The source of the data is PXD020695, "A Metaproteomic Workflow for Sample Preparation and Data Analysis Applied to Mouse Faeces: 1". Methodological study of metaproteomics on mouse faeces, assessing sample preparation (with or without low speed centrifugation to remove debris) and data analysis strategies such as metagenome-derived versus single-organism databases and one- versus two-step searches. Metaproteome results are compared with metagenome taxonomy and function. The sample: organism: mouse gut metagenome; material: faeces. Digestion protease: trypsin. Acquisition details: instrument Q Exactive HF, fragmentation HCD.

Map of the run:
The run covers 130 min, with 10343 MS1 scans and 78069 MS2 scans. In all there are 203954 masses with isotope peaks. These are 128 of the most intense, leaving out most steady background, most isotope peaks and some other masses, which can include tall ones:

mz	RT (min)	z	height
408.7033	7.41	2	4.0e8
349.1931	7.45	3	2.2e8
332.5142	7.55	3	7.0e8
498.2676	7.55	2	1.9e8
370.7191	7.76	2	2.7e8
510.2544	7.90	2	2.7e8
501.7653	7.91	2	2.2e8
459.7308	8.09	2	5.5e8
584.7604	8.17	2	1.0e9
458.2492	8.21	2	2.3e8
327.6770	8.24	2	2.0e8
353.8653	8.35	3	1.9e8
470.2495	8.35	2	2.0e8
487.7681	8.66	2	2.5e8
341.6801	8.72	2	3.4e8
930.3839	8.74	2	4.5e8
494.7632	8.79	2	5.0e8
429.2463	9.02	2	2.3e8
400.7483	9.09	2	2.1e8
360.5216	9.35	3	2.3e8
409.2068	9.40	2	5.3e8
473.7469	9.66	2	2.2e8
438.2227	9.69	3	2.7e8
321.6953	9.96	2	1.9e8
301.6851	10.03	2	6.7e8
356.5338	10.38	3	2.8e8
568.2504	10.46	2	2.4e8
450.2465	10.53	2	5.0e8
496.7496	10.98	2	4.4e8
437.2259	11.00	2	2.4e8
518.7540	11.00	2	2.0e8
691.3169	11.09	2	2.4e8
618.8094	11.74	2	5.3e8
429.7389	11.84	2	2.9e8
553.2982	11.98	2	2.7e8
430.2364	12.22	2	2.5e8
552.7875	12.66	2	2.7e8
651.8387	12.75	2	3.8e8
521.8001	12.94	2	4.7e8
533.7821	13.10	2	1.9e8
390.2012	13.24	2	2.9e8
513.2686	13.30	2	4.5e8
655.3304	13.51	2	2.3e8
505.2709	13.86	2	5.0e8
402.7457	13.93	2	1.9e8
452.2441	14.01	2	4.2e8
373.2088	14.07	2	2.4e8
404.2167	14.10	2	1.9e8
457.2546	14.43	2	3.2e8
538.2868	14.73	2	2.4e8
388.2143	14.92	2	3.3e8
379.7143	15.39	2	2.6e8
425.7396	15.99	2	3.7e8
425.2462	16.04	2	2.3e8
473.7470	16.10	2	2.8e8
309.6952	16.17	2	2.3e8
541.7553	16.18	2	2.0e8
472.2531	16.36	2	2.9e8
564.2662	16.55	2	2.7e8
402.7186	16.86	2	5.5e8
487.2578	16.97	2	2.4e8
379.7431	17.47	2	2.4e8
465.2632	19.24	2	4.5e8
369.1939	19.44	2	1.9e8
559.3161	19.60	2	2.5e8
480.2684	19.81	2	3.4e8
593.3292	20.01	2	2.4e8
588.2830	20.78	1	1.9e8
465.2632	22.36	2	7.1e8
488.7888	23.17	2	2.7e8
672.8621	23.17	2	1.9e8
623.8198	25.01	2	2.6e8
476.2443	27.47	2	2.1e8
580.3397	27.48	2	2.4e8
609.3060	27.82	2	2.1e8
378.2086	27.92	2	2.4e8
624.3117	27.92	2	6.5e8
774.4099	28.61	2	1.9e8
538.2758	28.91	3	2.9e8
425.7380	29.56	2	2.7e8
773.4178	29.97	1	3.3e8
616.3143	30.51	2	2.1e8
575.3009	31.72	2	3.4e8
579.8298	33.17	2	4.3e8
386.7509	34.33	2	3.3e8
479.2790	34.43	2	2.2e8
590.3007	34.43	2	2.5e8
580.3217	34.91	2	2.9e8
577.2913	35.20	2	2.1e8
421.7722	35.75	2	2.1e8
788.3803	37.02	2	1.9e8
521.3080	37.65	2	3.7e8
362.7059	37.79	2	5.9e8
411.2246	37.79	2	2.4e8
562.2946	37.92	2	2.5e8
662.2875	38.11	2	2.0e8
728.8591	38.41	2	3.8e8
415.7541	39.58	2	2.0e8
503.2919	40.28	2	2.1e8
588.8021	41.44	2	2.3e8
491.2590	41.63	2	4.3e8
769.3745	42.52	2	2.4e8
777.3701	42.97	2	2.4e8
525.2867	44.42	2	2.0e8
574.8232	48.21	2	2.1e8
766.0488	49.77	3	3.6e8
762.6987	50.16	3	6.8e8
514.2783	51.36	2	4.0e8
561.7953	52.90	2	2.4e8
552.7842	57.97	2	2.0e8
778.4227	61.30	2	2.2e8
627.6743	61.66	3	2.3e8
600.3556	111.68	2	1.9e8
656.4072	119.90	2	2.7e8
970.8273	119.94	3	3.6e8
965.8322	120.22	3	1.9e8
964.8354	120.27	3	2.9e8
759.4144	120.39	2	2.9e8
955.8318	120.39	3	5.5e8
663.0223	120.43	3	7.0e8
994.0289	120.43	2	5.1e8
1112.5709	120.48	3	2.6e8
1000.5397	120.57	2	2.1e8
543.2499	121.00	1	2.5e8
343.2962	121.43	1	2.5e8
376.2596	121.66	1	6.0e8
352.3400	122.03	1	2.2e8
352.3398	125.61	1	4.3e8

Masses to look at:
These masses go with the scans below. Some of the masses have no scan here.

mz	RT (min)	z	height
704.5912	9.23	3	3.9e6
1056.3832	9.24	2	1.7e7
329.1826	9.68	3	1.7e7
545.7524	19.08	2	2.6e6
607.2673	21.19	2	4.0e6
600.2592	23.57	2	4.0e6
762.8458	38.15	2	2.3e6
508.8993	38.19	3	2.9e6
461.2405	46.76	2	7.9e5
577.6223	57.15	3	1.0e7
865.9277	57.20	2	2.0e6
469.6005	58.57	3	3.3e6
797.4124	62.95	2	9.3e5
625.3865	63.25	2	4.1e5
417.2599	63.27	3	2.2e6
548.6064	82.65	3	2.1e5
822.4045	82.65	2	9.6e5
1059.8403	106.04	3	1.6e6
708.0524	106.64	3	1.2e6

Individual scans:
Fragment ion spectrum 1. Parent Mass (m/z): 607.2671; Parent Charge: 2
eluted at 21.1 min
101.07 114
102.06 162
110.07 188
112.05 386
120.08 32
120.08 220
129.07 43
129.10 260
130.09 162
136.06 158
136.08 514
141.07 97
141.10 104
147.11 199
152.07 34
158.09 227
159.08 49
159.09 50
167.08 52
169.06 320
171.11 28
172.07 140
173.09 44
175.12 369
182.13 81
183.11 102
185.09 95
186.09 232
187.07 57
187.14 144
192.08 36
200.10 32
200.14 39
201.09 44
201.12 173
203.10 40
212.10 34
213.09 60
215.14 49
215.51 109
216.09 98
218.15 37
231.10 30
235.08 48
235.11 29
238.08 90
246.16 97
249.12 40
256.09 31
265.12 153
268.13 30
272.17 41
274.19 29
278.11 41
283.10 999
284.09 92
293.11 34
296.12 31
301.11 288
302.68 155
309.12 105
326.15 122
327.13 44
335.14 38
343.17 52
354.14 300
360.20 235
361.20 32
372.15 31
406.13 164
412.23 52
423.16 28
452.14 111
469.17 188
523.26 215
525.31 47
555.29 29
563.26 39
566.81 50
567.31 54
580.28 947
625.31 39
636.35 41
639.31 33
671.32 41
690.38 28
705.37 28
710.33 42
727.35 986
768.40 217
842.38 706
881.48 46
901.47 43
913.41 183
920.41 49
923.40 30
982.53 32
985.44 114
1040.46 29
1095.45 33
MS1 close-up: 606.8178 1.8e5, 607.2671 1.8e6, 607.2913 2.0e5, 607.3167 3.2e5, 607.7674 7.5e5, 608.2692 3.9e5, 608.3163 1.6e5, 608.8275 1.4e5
Proposed peptide: no reliable match

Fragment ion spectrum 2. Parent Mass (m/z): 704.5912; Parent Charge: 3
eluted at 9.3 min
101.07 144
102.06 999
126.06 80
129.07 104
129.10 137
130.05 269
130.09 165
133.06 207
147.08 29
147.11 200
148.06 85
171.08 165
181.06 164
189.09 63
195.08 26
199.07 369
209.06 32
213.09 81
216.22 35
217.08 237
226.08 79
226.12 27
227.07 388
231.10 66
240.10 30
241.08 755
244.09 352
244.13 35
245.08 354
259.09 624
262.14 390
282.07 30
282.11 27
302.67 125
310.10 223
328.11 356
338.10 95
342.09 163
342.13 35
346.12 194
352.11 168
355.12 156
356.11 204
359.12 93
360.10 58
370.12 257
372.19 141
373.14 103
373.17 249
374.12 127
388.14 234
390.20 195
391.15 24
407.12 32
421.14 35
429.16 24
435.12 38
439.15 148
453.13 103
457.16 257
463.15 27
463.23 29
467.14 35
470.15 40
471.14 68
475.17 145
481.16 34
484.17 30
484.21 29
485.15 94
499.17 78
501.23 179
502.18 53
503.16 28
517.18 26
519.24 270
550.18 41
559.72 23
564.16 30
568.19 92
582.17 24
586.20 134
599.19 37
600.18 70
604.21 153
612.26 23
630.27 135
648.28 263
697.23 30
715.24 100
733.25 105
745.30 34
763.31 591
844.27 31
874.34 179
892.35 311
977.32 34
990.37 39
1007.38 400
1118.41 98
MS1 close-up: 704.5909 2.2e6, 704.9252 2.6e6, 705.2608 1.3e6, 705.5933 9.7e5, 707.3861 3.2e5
Proposed peptide: ESEEEEEDQDEDEEQDK
Confidence: near certain, 99%
Fragment matches: a1 102.06, int(EE-18) 241.08, int(EE) 259.09, y6 763.31, y8 1007.38, y2 262.14, int(ED-18) 227.07, b2-18 199.07, b3-18 328.11, int(ED) 245.08, int(DQ) 244.09, y7 892.35, y4 519.24, y5 648.28, int(EEE-18) 370.12, b4-18 457.16, y3-17 373.17, b2 217.08, int(EEE) 388.14, int(EED-18) 356.11, y1 147.11, y3 390.20, b3 346.12, y7-18 874.34, y4-18 501.23, y1-17 130.09, int(DED-18) 342.09, int(EDQ-18) 355.12, b5 604.21, b4 475.17, Imm-Q 101.07, y3-18 372.19, y1-18 129.10, y5-18 630.27, b5-18 586.20, int(EED) 374.12, b6 733.25, int(EDQ) 373.14, b6-18 715.24, y9-17 1118.41, int(DQD) 359.12, int(EE-28) 231.10, a2 189.09, int(DED) 360.10, int(EEDQ) 502.18, y2-18 244.13, b8 977.32, y6-18 745.30, int(EEED) 503.16, int(EEEE) 517.18

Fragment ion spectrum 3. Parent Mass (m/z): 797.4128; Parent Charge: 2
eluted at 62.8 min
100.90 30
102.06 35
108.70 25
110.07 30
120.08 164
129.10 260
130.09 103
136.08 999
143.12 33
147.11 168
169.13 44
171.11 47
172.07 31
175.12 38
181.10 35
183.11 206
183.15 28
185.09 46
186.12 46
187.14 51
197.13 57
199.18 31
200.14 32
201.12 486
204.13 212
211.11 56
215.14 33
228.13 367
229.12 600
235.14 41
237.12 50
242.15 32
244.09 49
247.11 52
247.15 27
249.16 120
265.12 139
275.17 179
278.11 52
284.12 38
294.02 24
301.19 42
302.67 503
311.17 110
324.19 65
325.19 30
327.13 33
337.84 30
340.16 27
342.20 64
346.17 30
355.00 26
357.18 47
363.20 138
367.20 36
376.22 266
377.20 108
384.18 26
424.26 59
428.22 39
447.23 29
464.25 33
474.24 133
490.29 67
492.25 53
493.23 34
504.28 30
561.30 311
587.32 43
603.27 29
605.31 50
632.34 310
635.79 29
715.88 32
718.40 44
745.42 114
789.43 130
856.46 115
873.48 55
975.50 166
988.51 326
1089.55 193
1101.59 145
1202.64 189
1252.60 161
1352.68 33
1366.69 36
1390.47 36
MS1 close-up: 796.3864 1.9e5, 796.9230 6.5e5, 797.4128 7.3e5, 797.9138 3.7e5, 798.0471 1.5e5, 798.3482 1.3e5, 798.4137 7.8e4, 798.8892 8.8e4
Proposed peptide: AGVYTIDQLAGQTAGK at M+1
Confidence: very likely, 90%
Fragment matches: Imm-Y 136.08, int(ID) 229.12, int(ID-28) 201.12, b3 228.13, y10 988.51, y6 561.30, y7 632.34, y4 376.22, y1-18 129.10, y2 204.13, y12 1202.64, y3 275.17, y1 147.11, y11 1101.59, int(YT) 265.12, b5-18 474.24, y9-17 856.46, y8 745.42, y1-17 130.09, int(TI-18) 197.13, y9 873.48, b5 492.25, int(YT-18) 247.11, int(TI-28) 187.14, int(YT-28) 237.12, int(DQ) 244.09, int(IDQ) 357.18, y2-18 186.12, b6-18 587.32, int(DQLA) 428.22, int(YTID) 493.23, a5 464.25, int(TI) 215.14, int(QL) 242.15, a3 200.14, y5 504.28

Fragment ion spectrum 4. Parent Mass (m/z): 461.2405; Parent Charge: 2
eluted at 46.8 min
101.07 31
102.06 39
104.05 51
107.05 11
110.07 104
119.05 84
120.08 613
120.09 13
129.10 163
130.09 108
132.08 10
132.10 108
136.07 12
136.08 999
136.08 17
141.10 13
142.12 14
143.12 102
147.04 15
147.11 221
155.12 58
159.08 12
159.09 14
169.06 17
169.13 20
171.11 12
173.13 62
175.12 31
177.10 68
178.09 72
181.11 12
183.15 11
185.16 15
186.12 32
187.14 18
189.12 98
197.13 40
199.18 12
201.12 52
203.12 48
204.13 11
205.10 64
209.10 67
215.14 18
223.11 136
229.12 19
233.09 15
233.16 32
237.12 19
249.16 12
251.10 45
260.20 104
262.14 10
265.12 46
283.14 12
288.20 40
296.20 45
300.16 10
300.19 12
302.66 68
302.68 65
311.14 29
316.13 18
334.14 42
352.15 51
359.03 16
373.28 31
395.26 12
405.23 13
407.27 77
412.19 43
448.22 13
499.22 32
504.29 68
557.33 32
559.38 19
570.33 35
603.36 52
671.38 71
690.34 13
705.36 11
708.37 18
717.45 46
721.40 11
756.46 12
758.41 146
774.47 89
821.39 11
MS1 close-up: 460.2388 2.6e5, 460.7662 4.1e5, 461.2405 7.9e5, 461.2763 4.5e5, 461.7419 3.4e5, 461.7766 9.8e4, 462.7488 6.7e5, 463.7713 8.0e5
Proposed peptide: YSTYFIK
Confidence: very likely, 90%
Fragment matches: Imm-Y 136.08, Imm-F 120.08, y1 147.11, y1-18 129.10, y6 758.41, a2 223.11, y1-17 130.09, y2 260.20, y3 407.27, y5 671.38, b3 352.15, int(TY) 265.12, b2 251.10, int(TYF) 412.19, b3-18 334.14, y4 570.33, int(STYF) 499.22, int(YF) 311.14, int(TY-28) 237.12, b2-18 233.09, int(YF-28) 283.14

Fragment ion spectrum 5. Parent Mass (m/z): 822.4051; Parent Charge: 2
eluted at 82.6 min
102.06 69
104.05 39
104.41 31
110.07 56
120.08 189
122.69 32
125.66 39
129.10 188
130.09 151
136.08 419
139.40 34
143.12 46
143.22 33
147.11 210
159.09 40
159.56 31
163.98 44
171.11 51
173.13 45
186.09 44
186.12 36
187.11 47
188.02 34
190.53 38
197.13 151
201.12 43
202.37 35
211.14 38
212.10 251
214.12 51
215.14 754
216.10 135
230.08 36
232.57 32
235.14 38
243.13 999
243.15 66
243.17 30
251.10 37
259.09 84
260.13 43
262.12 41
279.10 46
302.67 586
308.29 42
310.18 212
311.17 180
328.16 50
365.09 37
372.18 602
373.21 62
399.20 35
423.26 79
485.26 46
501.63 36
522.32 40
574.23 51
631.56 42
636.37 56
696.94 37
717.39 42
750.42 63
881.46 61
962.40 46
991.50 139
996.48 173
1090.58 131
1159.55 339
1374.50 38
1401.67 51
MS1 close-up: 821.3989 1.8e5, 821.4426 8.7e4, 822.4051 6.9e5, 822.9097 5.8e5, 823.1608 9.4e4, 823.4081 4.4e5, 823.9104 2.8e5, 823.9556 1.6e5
Proposed peptide: LEEIYDMNNVLYK
Confidence: near certain, 99%
Fragment matches: b2 243.13, a2 215.14, b3 372.18, Imm-Y 136.08, y9 1159.55, y2 310.18, y1 147.11, y1-18 129.10, y8 996.48, y1-17 130.09, int(EE) 259.09, y3 423.26, Imm-E 102.06, y6 750.42, y7 881.46, y5 636.37, y11 1401.67, int(NV) 214.12, int(NNV) 328.16, b4 485.26, int(YD) 279.10, y4 522.32, Imm-M 104.05, int(YD-28) 251.10, int(NV-28) 186.12

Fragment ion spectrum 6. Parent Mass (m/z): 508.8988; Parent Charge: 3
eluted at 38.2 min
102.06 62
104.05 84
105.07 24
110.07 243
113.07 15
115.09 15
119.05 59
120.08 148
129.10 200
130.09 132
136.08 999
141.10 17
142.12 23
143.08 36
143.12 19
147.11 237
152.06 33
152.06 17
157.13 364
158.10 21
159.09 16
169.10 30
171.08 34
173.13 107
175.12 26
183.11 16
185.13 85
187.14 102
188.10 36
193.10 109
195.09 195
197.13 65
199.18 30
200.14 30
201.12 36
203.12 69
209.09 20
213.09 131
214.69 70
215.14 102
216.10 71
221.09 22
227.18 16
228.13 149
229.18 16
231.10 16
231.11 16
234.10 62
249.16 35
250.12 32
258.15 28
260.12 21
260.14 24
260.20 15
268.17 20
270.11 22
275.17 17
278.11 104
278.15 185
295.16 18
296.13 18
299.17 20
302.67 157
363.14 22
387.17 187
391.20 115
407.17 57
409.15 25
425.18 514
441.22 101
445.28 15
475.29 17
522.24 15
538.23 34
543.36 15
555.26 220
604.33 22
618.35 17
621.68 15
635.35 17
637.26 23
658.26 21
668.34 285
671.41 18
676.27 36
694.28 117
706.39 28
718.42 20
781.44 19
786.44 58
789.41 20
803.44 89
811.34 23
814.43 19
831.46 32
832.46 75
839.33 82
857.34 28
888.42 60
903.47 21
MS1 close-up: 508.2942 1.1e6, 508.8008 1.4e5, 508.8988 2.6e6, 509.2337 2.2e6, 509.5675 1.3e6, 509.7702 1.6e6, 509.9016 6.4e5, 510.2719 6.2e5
Proposed peptide: HGTEPDGYINYMK
Confidence: near certain, 99%
Fragment matches: Imm-Y 136.08, b4 425.18, y5 668.34, Imm-H 110.07, y1 147.11, y4 555.26, y1-18 129.10, b2 195.09, y2 278.15, int(IN) 228.13, y1-17 130.09, int(PD) 213.09, b7 694.28, int(YIN) 391.20, int(GY-28) 193.10, int(NY) 278.11, y3 441.22, Imm-M 104.05, b8-18 839.33, Imm-E 102.06, y7 888.42, b4-18 407.17, b7-18 676.27, y4-17 538.23, int(NY-28) 250.12, int(IN-28) 200.14, b8 857.34, int(NYM) 409.15, y2-18 260.14, b6 637.26, int(GY) 221.09, int(PDG) 270.11, b3 296.13, int(TE) 231.10, int(INYM) 522.24

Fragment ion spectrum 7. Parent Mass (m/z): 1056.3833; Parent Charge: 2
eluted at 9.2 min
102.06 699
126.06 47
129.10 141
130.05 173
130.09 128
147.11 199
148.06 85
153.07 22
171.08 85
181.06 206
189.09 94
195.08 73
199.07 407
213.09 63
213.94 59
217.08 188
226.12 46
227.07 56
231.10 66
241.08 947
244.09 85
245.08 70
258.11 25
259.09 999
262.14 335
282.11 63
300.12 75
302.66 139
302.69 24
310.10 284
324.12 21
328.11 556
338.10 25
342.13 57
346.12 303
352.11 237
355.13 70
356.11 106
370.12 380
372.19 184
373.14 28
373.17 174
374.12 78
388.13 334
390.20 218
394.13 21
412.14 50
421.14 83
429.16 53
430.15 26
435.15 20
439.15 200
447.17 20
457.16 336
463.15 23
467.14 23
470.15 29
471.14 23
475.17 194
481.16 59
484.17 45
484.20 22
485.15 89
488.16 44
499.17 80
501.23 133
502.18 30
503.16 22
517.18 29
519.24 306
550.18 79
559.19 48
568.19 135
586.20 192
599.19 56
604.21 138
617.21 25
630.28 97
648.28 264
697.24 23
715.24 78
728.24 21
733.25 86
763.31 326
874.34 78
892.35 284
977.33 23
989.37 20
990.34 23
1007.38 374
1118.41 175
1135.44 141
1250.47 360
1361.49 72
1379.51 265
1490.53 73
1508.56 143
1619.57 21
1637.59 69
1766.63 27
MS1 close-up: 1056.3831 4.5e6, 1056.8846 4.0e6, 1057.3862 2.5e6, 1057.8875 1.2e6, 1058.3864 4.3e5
The same neutral mass as scan 2, in a different charge state and at about the same time. The peaks in common include scan 2's y1, y2, y3, y4, y5, y6, y7 and y8.
Proposed peptide: ESEEEEEDQDEDEEQDK
Confidence: near certain, 99%
Fragment matches: int(EE) 259.09, int(EE-18) 241.08, a1 102.06, b3-18 328.11, b2-18 199.07, int(EEE-18) 370.12, y8 1007.38, y10 1250.47, b4-18 457.16, y2 262.14, int(EEE) 388.13, y6 763.31, y4 519.24, b3 346.12, y7 892.35, y11 1379.51, y5 648.28, y3 390.20, y1 147.11, b4 475.17, b5-18 586.20, b2 217.08, y3-18 372.19, y9-17 1118.41, y3-17 373.17, y12 1508.56, y9 1135.44, y1-18 129.10, b5 604.21, y4-18 501.23, y1-17 130.09, int(EED-18) 356.11, y5-18 630.28, a2 189.09, b6 733.25, int(DQ) 244.09, y7-18 874.34, int(EED) 374.12, b6-18 715.24, y12-18 1490.53, y11-18 1361.49, int(ED) 245.08, int(EDQ-18) 355.13, y13 1637.59, int(EE-28) 231.10, int(ED-18) 227.07, int(EDQD) 488.16, int(EEDQ) 502.18, int(EEEE) 517.18, int(EDQ) 373.14, y14 1766.63, int(EQ) 258.11, b8 977.33, y8-17 990.34, int(EEED) 503.16, y13-18 1619.57, y8-18 989.37, a4 447.17

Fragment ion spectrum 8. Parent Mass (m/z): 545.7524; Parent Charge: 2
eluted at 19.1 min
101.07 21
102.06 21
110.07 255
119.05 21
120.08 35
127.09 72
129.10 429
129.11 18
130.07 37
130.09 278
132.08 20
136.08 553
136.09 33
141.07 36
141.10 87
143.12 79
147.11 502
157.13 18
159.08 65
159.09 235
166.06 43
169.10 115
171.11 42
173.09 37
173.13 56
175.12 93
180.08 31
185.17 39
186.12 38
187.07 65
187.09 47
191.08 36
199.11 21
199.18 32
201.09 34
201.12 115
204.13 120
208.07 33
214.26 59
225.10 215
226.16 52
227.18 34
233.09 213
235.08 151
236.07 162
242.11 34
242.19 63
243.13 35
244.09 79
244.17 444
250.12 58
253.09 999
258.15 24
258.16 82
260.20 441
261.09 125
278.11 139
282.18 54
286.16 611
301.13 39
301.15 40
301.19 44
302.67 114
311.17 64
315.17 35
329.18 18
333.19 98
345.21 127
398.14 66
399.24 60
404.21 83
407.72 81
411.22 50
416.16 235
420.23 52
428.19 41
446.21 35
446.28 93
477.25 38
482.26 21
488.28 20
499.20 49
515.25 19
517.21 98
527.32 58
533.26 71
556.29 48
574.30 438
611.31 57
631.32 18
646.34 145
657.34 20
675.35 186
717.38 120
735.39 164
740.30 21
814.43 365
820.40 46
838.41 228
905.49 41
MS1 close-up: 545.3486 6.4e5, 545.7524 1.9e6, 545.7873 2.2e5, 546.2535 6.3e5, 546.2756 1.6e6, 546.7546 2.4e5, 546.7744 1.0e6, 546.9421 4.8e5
Proposed peptide: DHYTPGSWK
Confidence: near certain, 99%
Fragment matches: b2 253.09, Imm-Y 136.08, y1 147.11, y5 574.30, y1-18 129.10, y1-17 130.09, Imm-H 110.07, b3 416.16, Imm-W 159.09, y7 838.41, a2 225.10, y6 675.35, b2-18 235.08, y2 333.19, b4 517.21, b3-18 398.14, y3 420.23, b4-18 499.20, y5-18 556.29, y7-18 820.40, int(TP-28) 171.11, int(PGSW) 428.19, int(HY) 301.13, y4 477.25, int(PGS) 242.11, int(TP) 199.11, b7-18 740.30, y6-18 657.34

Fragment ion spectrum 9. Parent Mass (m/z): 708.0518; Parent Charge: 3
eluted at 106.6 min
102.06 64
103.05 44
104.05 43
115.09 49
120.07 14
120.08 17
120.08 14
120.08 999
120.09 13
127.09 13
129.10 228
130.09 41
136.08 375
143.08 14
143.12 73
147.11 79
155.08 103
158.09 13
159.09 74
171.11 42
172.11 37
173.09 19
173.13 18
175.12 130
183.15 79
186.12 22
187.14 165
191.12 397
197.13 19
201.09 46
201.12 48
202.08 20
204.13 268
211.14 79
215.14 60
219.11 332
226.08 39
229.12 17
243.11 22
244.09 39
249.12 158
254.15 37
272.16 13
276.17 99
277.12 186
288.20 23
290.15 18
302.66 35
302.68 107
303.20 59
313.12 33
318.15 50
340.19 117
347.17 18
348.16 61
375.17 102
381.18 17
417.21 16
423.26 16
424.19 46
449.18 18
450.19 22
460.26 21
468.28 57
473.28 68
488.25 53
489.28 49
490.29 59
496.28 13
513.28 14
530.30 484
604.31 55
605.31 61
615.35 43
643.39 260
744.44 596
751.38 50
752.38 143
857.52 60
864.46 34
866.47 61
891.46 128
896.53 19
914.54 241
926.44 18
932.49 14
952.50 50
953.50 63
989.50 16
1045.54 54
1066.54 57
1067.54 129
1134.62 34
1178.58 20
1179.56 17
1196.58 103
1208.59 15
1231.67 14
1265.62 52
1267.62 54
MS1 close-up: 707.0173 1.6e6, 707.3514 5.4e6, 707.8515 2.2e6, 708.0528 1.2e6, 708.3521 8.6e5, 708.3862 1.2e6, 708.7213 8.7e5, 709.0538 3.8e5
Proposed peptide: FEFKPLEPGYGITIGNALR
Confidence: near certain, 99%
Fragment matches: Imm-F 120.08, y7 744.44, y5 530.30, Imm-Y 136.08, y6 643.39, y9 914.54, b2 277.12, int(IT-28) 187.14, a2 249.12, y1 175.12, b7 891.46, int(PLE) 340.19, int(PG) 155.08, int(PGYG) 375.17, int(FK) 276.17, int(PL) 211.14, int(PL-28) 183.15, int(GI-28) 143.12, y4 473.28, Imm-E 102.06, int(IT) 215.14, y8 857.52, int(KPLE) 468.28, b9 1045.54, int(PGYGI) 488.25, b11 1265.62, int(PGY) 318.15, b3 424.19, int(GI) 171.11, int(GIT-18) 254.15, y11 1134.62, y2 288.20, int(GNA) 243.11, int(IT-18) 197.13, y9-18 896.53, b10 1208.59, y12 1231.67, y5-17 513.28, int(PG-28) 127.09, y1-17 158.09, int(GIT) 272.16

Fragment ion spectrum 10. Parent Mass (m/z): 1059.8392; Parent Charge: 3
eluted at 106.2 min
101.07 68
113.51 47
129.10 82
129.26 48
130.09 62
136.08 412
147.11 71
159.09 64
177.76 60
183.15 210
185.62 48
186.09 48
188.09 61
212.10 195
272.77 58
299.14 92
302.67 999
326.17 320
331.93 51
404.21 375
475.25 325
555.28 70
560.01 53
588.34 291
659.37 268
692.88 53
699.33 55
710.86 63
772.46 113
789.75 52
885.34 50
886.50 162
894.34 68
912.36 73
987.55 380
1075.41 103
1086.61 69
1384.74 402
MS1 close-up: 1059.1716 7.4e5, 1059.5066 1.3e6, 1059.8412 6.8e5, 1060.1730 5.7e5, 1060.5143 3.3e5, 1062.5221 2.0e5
Proposed peptide: YSDGTWGYYPIDTQGSPNSVTNLALAGAEK at M+2
Confidence: very likely, 90%
Fragment matches: Imm-Y 136.08, y14 1384.74, y10 987.55, y4 404.21, y5 475.25, int(PID) 326.17, y6 588.34, y7 659.37, int(PN) 212.10, y9 886.50, y8 772.46, b9-18 1075.41, int(SPN) 299.14, y1-18 129.10, b8-18 912.36, y1 147.11, int(PIDTQ) 555.28, y11 1086.61, Imm-Q 101.07, Imm-W 159.09, y1-17 130.09, y14^2+ 692.88, int(QG) 186.09

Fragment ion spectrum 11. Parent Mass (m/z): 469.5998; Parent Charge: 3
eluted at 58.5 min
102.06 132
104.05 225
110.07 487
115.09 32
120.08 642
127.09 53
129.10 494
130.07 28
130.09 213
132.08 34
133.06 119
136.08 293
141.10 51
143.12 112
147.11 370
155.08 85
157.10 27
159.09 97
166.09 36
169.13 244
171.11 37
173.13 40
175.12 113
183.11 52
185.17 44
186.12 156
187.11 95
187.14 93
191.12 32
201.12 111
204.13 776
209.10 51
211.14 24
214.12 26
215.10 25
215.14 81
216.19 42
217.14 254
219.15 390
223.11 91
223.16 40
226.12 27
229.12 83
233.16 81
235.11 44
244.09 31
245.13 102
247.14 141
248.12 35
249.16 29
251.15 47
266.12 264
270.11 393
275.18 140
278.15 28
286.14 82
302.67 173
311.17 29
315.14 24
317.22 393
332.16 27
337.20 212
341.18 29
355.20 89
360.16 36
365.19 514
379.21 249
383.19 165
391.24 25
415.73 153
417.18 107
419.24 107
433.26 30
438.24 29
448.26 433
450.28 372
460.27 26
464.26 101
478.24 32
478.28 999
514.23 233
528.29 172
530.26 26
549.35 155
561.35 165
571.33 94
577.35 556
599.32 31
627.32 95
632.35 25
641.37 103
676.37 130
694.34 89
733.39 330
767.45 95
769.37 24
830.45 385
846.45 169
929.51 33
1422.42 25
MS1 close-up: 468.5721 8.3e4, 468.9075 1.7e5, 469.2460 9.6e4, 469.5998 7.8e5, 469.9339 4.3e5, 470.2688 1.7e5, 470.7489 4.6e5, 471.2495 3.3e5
Proposed peptide: VGAHIVPGDIMIGK
Confidence: near certain, 99%
Fragment matches: b5 478.28, y2 204.13, b6 577.35, b4 365.19, a2 129.10, Imm-H 110.07, y4 448.26, int(PGD) 270.11, y3 317.22, y8 830.45, a5 450.28, y1 147.11, y7 733.39, int(GAH) 266.12, int(IM-28) 217.14, int(GAHI) 379.21, int(PGDIM) 514.23, Imm-M 104.05, y1-17 130.09, a4 337.20, b9 846.45, int(PGDI) 383.19, y5 561.35, y2-18 186.12, a6 549.35, y8^2+ 415.73, y6 676.37, int(IG-28) 143.12, int(DI-28) 201.12, int(GDIM) 417.18, int(IM) 245.13, int(PGDIMI) 627.32, y2-17 187.11, int(PG) 155.08, int(DI) 229.12, int(GDI) 286.14, int(PG-28) 127.09, int(AH) 209.10, int(HI) 251.15, int(HI-28) 223.16, int(IG) 171.11, int(DIM) 360.16, y9 929.51, b2 157.10, b5-18 460.27

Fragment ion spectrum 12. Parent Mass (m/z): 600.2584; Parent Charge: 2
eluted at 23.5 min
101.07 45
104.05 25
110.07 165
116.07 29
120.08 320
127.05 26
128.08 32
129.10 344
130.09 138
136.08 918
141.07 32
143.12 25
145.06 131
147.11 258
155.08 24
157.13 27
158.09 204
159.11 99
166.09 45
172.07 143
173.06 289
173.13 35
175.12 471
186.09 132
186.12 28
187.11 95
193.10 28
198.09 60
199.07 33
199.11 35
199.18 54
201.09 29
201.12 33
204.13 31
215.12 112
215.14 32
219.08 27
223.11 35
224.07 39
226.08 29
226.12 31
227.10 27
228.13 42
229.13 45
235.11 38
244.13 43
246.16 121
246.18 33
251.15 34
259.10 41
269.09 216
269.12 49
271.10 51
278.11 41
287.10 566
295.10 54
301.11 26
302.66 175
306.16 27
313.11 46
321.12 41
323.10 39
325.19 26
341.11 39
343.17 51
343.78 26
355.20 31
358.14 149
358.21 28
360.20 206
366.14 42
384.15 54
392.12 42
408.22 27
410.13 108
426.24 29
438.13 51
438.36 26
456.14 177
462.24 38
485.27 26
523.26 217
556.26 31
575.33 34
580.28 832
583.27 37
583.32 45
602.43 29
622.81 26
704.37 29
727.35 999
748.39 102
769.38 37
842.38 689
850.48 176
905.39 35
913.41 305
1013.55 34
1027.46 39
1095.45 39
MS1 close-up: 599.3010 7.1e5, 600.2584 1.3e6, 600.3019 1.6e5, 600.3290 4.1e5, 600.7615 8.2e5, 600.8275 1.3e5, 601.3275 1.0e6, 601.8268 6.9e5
Proposed peptide: DGNADFGYNAR
Confidence: near certain, 99%
Fragment matches: y6 727.35, Imm-Y 136.08, y5 580.28, y7 842.38, b3 287.10, y1 175.12, Imm-F 120.08, y8 913.41, b2 173.06, y4 523.26, b3-18 269.09, y3 360.20, y1-17 158.09, b5-17 456.14, b4 358.14, int(GN) 172.07, int(NA) 186.09, a2 145.06, y2 246.16, y3-17 343.17, y2-17 229.13, int(YN) 278.11, a3 259.10, y9 1027.46, b4-17 341.11, int(NAD) 301.11

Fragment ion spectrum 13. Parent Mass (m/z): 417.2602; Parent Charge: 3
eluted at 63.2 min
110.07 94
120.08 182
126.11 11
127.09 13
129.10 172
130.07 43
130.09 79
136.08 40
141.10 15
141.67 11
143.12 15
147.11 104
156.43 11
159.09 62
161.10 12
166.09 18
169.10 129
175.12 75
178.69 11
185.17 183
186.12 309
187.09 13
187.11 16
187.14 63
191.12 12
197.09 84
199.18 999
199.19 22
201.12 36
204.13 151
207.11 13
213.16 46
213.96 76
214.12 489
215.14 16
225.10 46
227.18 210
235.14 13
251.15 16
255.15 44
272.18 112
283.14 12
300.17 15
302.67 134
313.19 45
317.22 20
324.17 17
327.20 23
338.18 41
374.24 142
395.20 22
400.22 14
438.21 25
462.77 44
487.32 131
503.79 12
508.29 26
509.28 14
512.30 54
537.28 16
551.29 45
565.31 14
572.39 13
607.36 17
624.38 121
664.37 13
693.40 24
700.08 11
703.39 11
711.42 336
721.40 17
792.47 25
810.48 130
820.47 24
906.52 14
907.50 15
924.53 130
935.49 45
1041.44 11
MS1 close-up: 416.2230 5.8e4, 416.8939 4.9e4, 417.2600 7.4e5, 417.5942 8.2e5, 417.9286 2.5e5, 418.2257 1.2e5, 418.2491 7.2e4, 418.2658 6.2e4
Proposed peptide: LIVNVSHLGLGK
Confidence: near certain, 99%
Fragment matches: a2 199.18, int(VN) 214.12, y7 711.42, y2-18 186.12, b2 227.18, int(IV-28) 185.17, y1-18 129.10, y2 204.13, y4 374.24, y5 487.32, y9 924.53, y8 810.48, y6 624.38, y1 147.11, Imm-H 110.07, y1-17 130.09, y10^2+ 512.30, int(IV) 213.16, int(SH) 225.10, int(VNV) 313.19, y9^2+ 462.77, int(SHL) 338.18, int(NVSH) 438.21, y8-18 792.47, y7-18 693.40, int(IVN) 327.20, int(SHLG) 395.20, y3 317.22, y6-17 607.36, int(VSH) 324.17, int(HL) 251.15, y2-17 187.11, y9-17 907.50, y9-18 906.52, int(VNVS) 400.22, y10-17^2+ 503.79

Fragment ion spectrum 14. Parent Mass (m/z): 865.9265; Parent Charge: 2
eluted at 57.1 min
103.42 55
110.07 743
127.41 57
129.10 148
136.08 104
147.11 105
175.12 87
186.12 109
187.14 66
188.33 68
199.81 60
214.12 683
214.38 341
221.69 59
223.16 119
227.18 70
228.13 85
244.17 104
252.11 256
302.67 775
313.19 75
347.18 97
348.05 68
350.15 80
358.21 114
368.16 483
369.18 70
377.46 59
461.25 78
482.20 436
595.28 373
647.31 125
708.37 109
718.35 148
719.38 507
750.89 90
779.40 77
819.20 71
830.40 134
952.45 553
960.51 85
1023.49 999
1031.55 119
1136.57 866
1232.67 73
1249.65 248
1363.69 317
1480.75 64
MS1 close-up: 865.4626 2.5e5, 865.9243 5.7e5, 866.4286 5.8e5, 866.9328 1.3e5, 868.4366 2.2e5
Proposed peptide: TEHNLLASFAGESQAR
Confidence: near certain, 99%
Fragment matches: y10 1023.49, y11 1136.57, Imm-H 110.07, y9 952.45, b3 368.16, b4 482.20, b5 595.28, y13 1363.69, int(HN) 252.11, y12 1249.65, y7 718.35, y6 647.31, b6 708.37, y14^2+ 750.89, y1 175.12, int(NL) 228.13, b3-18 350.15, y4 461.25, b7 779.40, int(LL) 227.18

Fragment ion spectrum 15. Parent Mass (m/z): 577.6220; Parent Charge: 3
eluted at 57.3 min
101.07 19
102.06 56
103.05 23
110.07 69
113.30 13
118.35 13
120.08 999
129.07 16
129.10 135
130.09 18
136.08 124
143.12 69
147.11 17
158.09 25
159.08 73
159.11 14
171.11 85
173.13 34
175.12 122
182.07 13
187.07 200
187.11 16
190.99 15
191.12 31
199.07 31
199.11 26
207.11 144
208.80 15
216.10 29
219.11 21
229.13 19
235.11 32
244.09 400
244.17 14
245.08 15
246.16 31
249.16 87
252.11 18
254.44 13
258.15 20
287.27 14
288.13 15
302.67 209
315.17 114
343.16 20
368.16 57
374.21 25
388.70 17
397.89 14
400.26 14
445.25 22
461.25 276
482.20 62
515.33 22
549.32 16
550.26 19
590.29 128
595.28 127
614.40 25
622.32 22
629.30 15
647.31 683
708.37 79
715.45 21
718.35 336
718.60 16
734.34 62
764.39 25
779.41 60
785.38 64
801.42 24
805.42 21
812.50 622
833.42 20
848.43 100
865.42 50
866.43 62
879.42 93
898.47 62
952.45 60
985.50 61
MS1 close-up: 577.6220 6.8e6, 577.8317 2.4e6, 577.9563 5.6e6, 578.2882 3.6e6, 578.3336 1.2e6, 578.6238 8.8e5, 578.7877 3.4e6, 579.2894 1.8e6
Same neutral mass as scan 14, at another charge and at about the same time. Shared peaks include that scan's b5, b6, b7, y1, y4, y6, y7 and y9.
Proposed peptide: TEHNLLASFAGESQAR
Confidence: near certain, 99%
Fragment matches: Imm-F 120.08, y6 647.31, y7 718.35, y4 461.25, int(GE) 187.07, int(SF-28) 207.11, y5 590.29, b5 595.28, y1 175.12, b8-18 848.43, b6 708.37, int(AS) 159.08, Imm-H 110.07, b4 482.20, b14-18^2+ 734.34, b8 866.43, b7 779.41, y9 952.45, b3 368.16, Imm-E 102.06, y8 865.42, int(SF) 235.11, y2 246.16, int(FA-28) 191.12, int(SQ) 216.10, y1-17 158.09, y3 374.21, int(FA) 219.11, y2-17 229.13, Imm-Q 101.07, int(HN) 252.11, int(AG) 129.07, y6-18 629.30

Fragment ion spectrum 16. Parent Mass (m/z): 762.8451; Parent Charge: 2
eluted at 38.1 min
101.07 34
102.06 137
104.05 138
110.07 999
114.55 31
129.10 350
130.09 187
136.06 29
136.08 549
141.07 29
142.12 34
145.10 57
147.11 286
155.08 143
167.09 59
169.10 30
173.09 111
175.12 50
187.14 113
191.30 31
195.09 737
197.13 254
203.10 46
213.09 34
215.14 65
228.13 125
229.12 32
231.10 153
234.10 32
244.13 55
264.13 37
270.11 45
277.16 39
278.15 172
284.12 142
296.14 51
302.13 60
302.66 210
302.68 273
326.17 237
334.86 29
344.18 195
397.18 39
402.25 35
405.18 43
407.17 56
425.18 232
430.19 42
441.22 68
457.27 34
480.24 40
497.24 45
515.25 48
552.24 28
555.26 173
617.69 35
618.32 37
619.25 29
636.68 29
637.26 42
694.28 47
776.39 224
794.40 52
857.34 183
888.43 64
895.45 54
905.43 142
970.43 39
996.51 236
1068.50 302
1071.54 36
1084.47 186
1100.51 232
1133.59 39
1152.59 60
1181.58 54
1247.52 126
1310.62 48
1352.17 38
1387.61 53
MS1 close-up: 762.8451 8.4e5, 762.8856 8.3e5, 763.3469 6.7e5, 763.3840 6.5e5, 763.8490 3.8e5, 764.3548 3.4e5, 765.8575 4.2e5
Same neutral mass as scan 6, in a different charge state and at about the same time. The peaks in common include that scan's b6, b7, b8, y1, y2, y3, y4 and y7.
Proposed peptide: HGTEPDGYINYMK
Confidence: near certain, 99%
Fragment matches: Imm-H 110.07, b2 195.09, Imm-Y 136.08, y1-18 129.10, y1 147.11, y9 1100.51, b4 425.18, y1-17 130.09, b10 1084.47, b8 857.34, y4 555.26, y2 278.15, int(TE) 231.10, Imm-M 104.05, Imm-E 102.06, b11 1247.52, int(IN) 228.13, y3 441.22, y7 888.43, a2 167.09, b4-18 407.17, y12 1387.61, b3 296.14, b7 694.28, int(TE-28) 203.10, int(PDG) 270.11, b6 637.26, b9 970.43, a4 397.18, int(YI) 277.16, int(PD) 213.09, b6-18 619.25

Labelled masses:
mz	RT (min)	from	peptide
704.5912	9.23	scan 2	ESEEEEEDQDEDEEQDK
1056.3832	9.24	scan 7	ESEEEEEDQDEDEEQDK
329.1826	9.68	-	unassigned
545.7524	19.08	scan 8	DHYTPGSWK
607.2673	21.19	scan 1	unassigned
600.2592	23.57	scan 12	DGNADFGYNAR
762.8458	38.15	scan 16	HGTEPDGYINYMK
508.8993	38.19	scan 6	HGTEPDGYINYMK
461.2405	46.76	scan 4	YSTYFIK
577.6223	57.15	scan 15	TEHNLLASFAGESQAR
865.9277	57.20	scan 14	TEHNLLASFAGESQAR
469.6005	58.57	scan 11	VGAHIVPGDIMIGK
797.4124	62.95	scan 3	AGVYTIDQLAGQTAGK at M+1
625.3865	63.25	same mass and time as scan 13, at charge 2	LIVNVSHLGLGK
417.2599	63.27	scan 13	LIVNVSHLGLGK
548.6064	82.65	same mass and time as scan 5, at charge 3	LEEIYDMNNVLYK
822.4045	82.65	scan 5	LEEIYDMNNVLYK
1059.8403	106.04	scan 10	YSDGTWGYYPIDTQGSPNSVTNLALAGAEK at M+2
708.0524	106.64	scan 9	FEFKPLEPGYGITIGNALR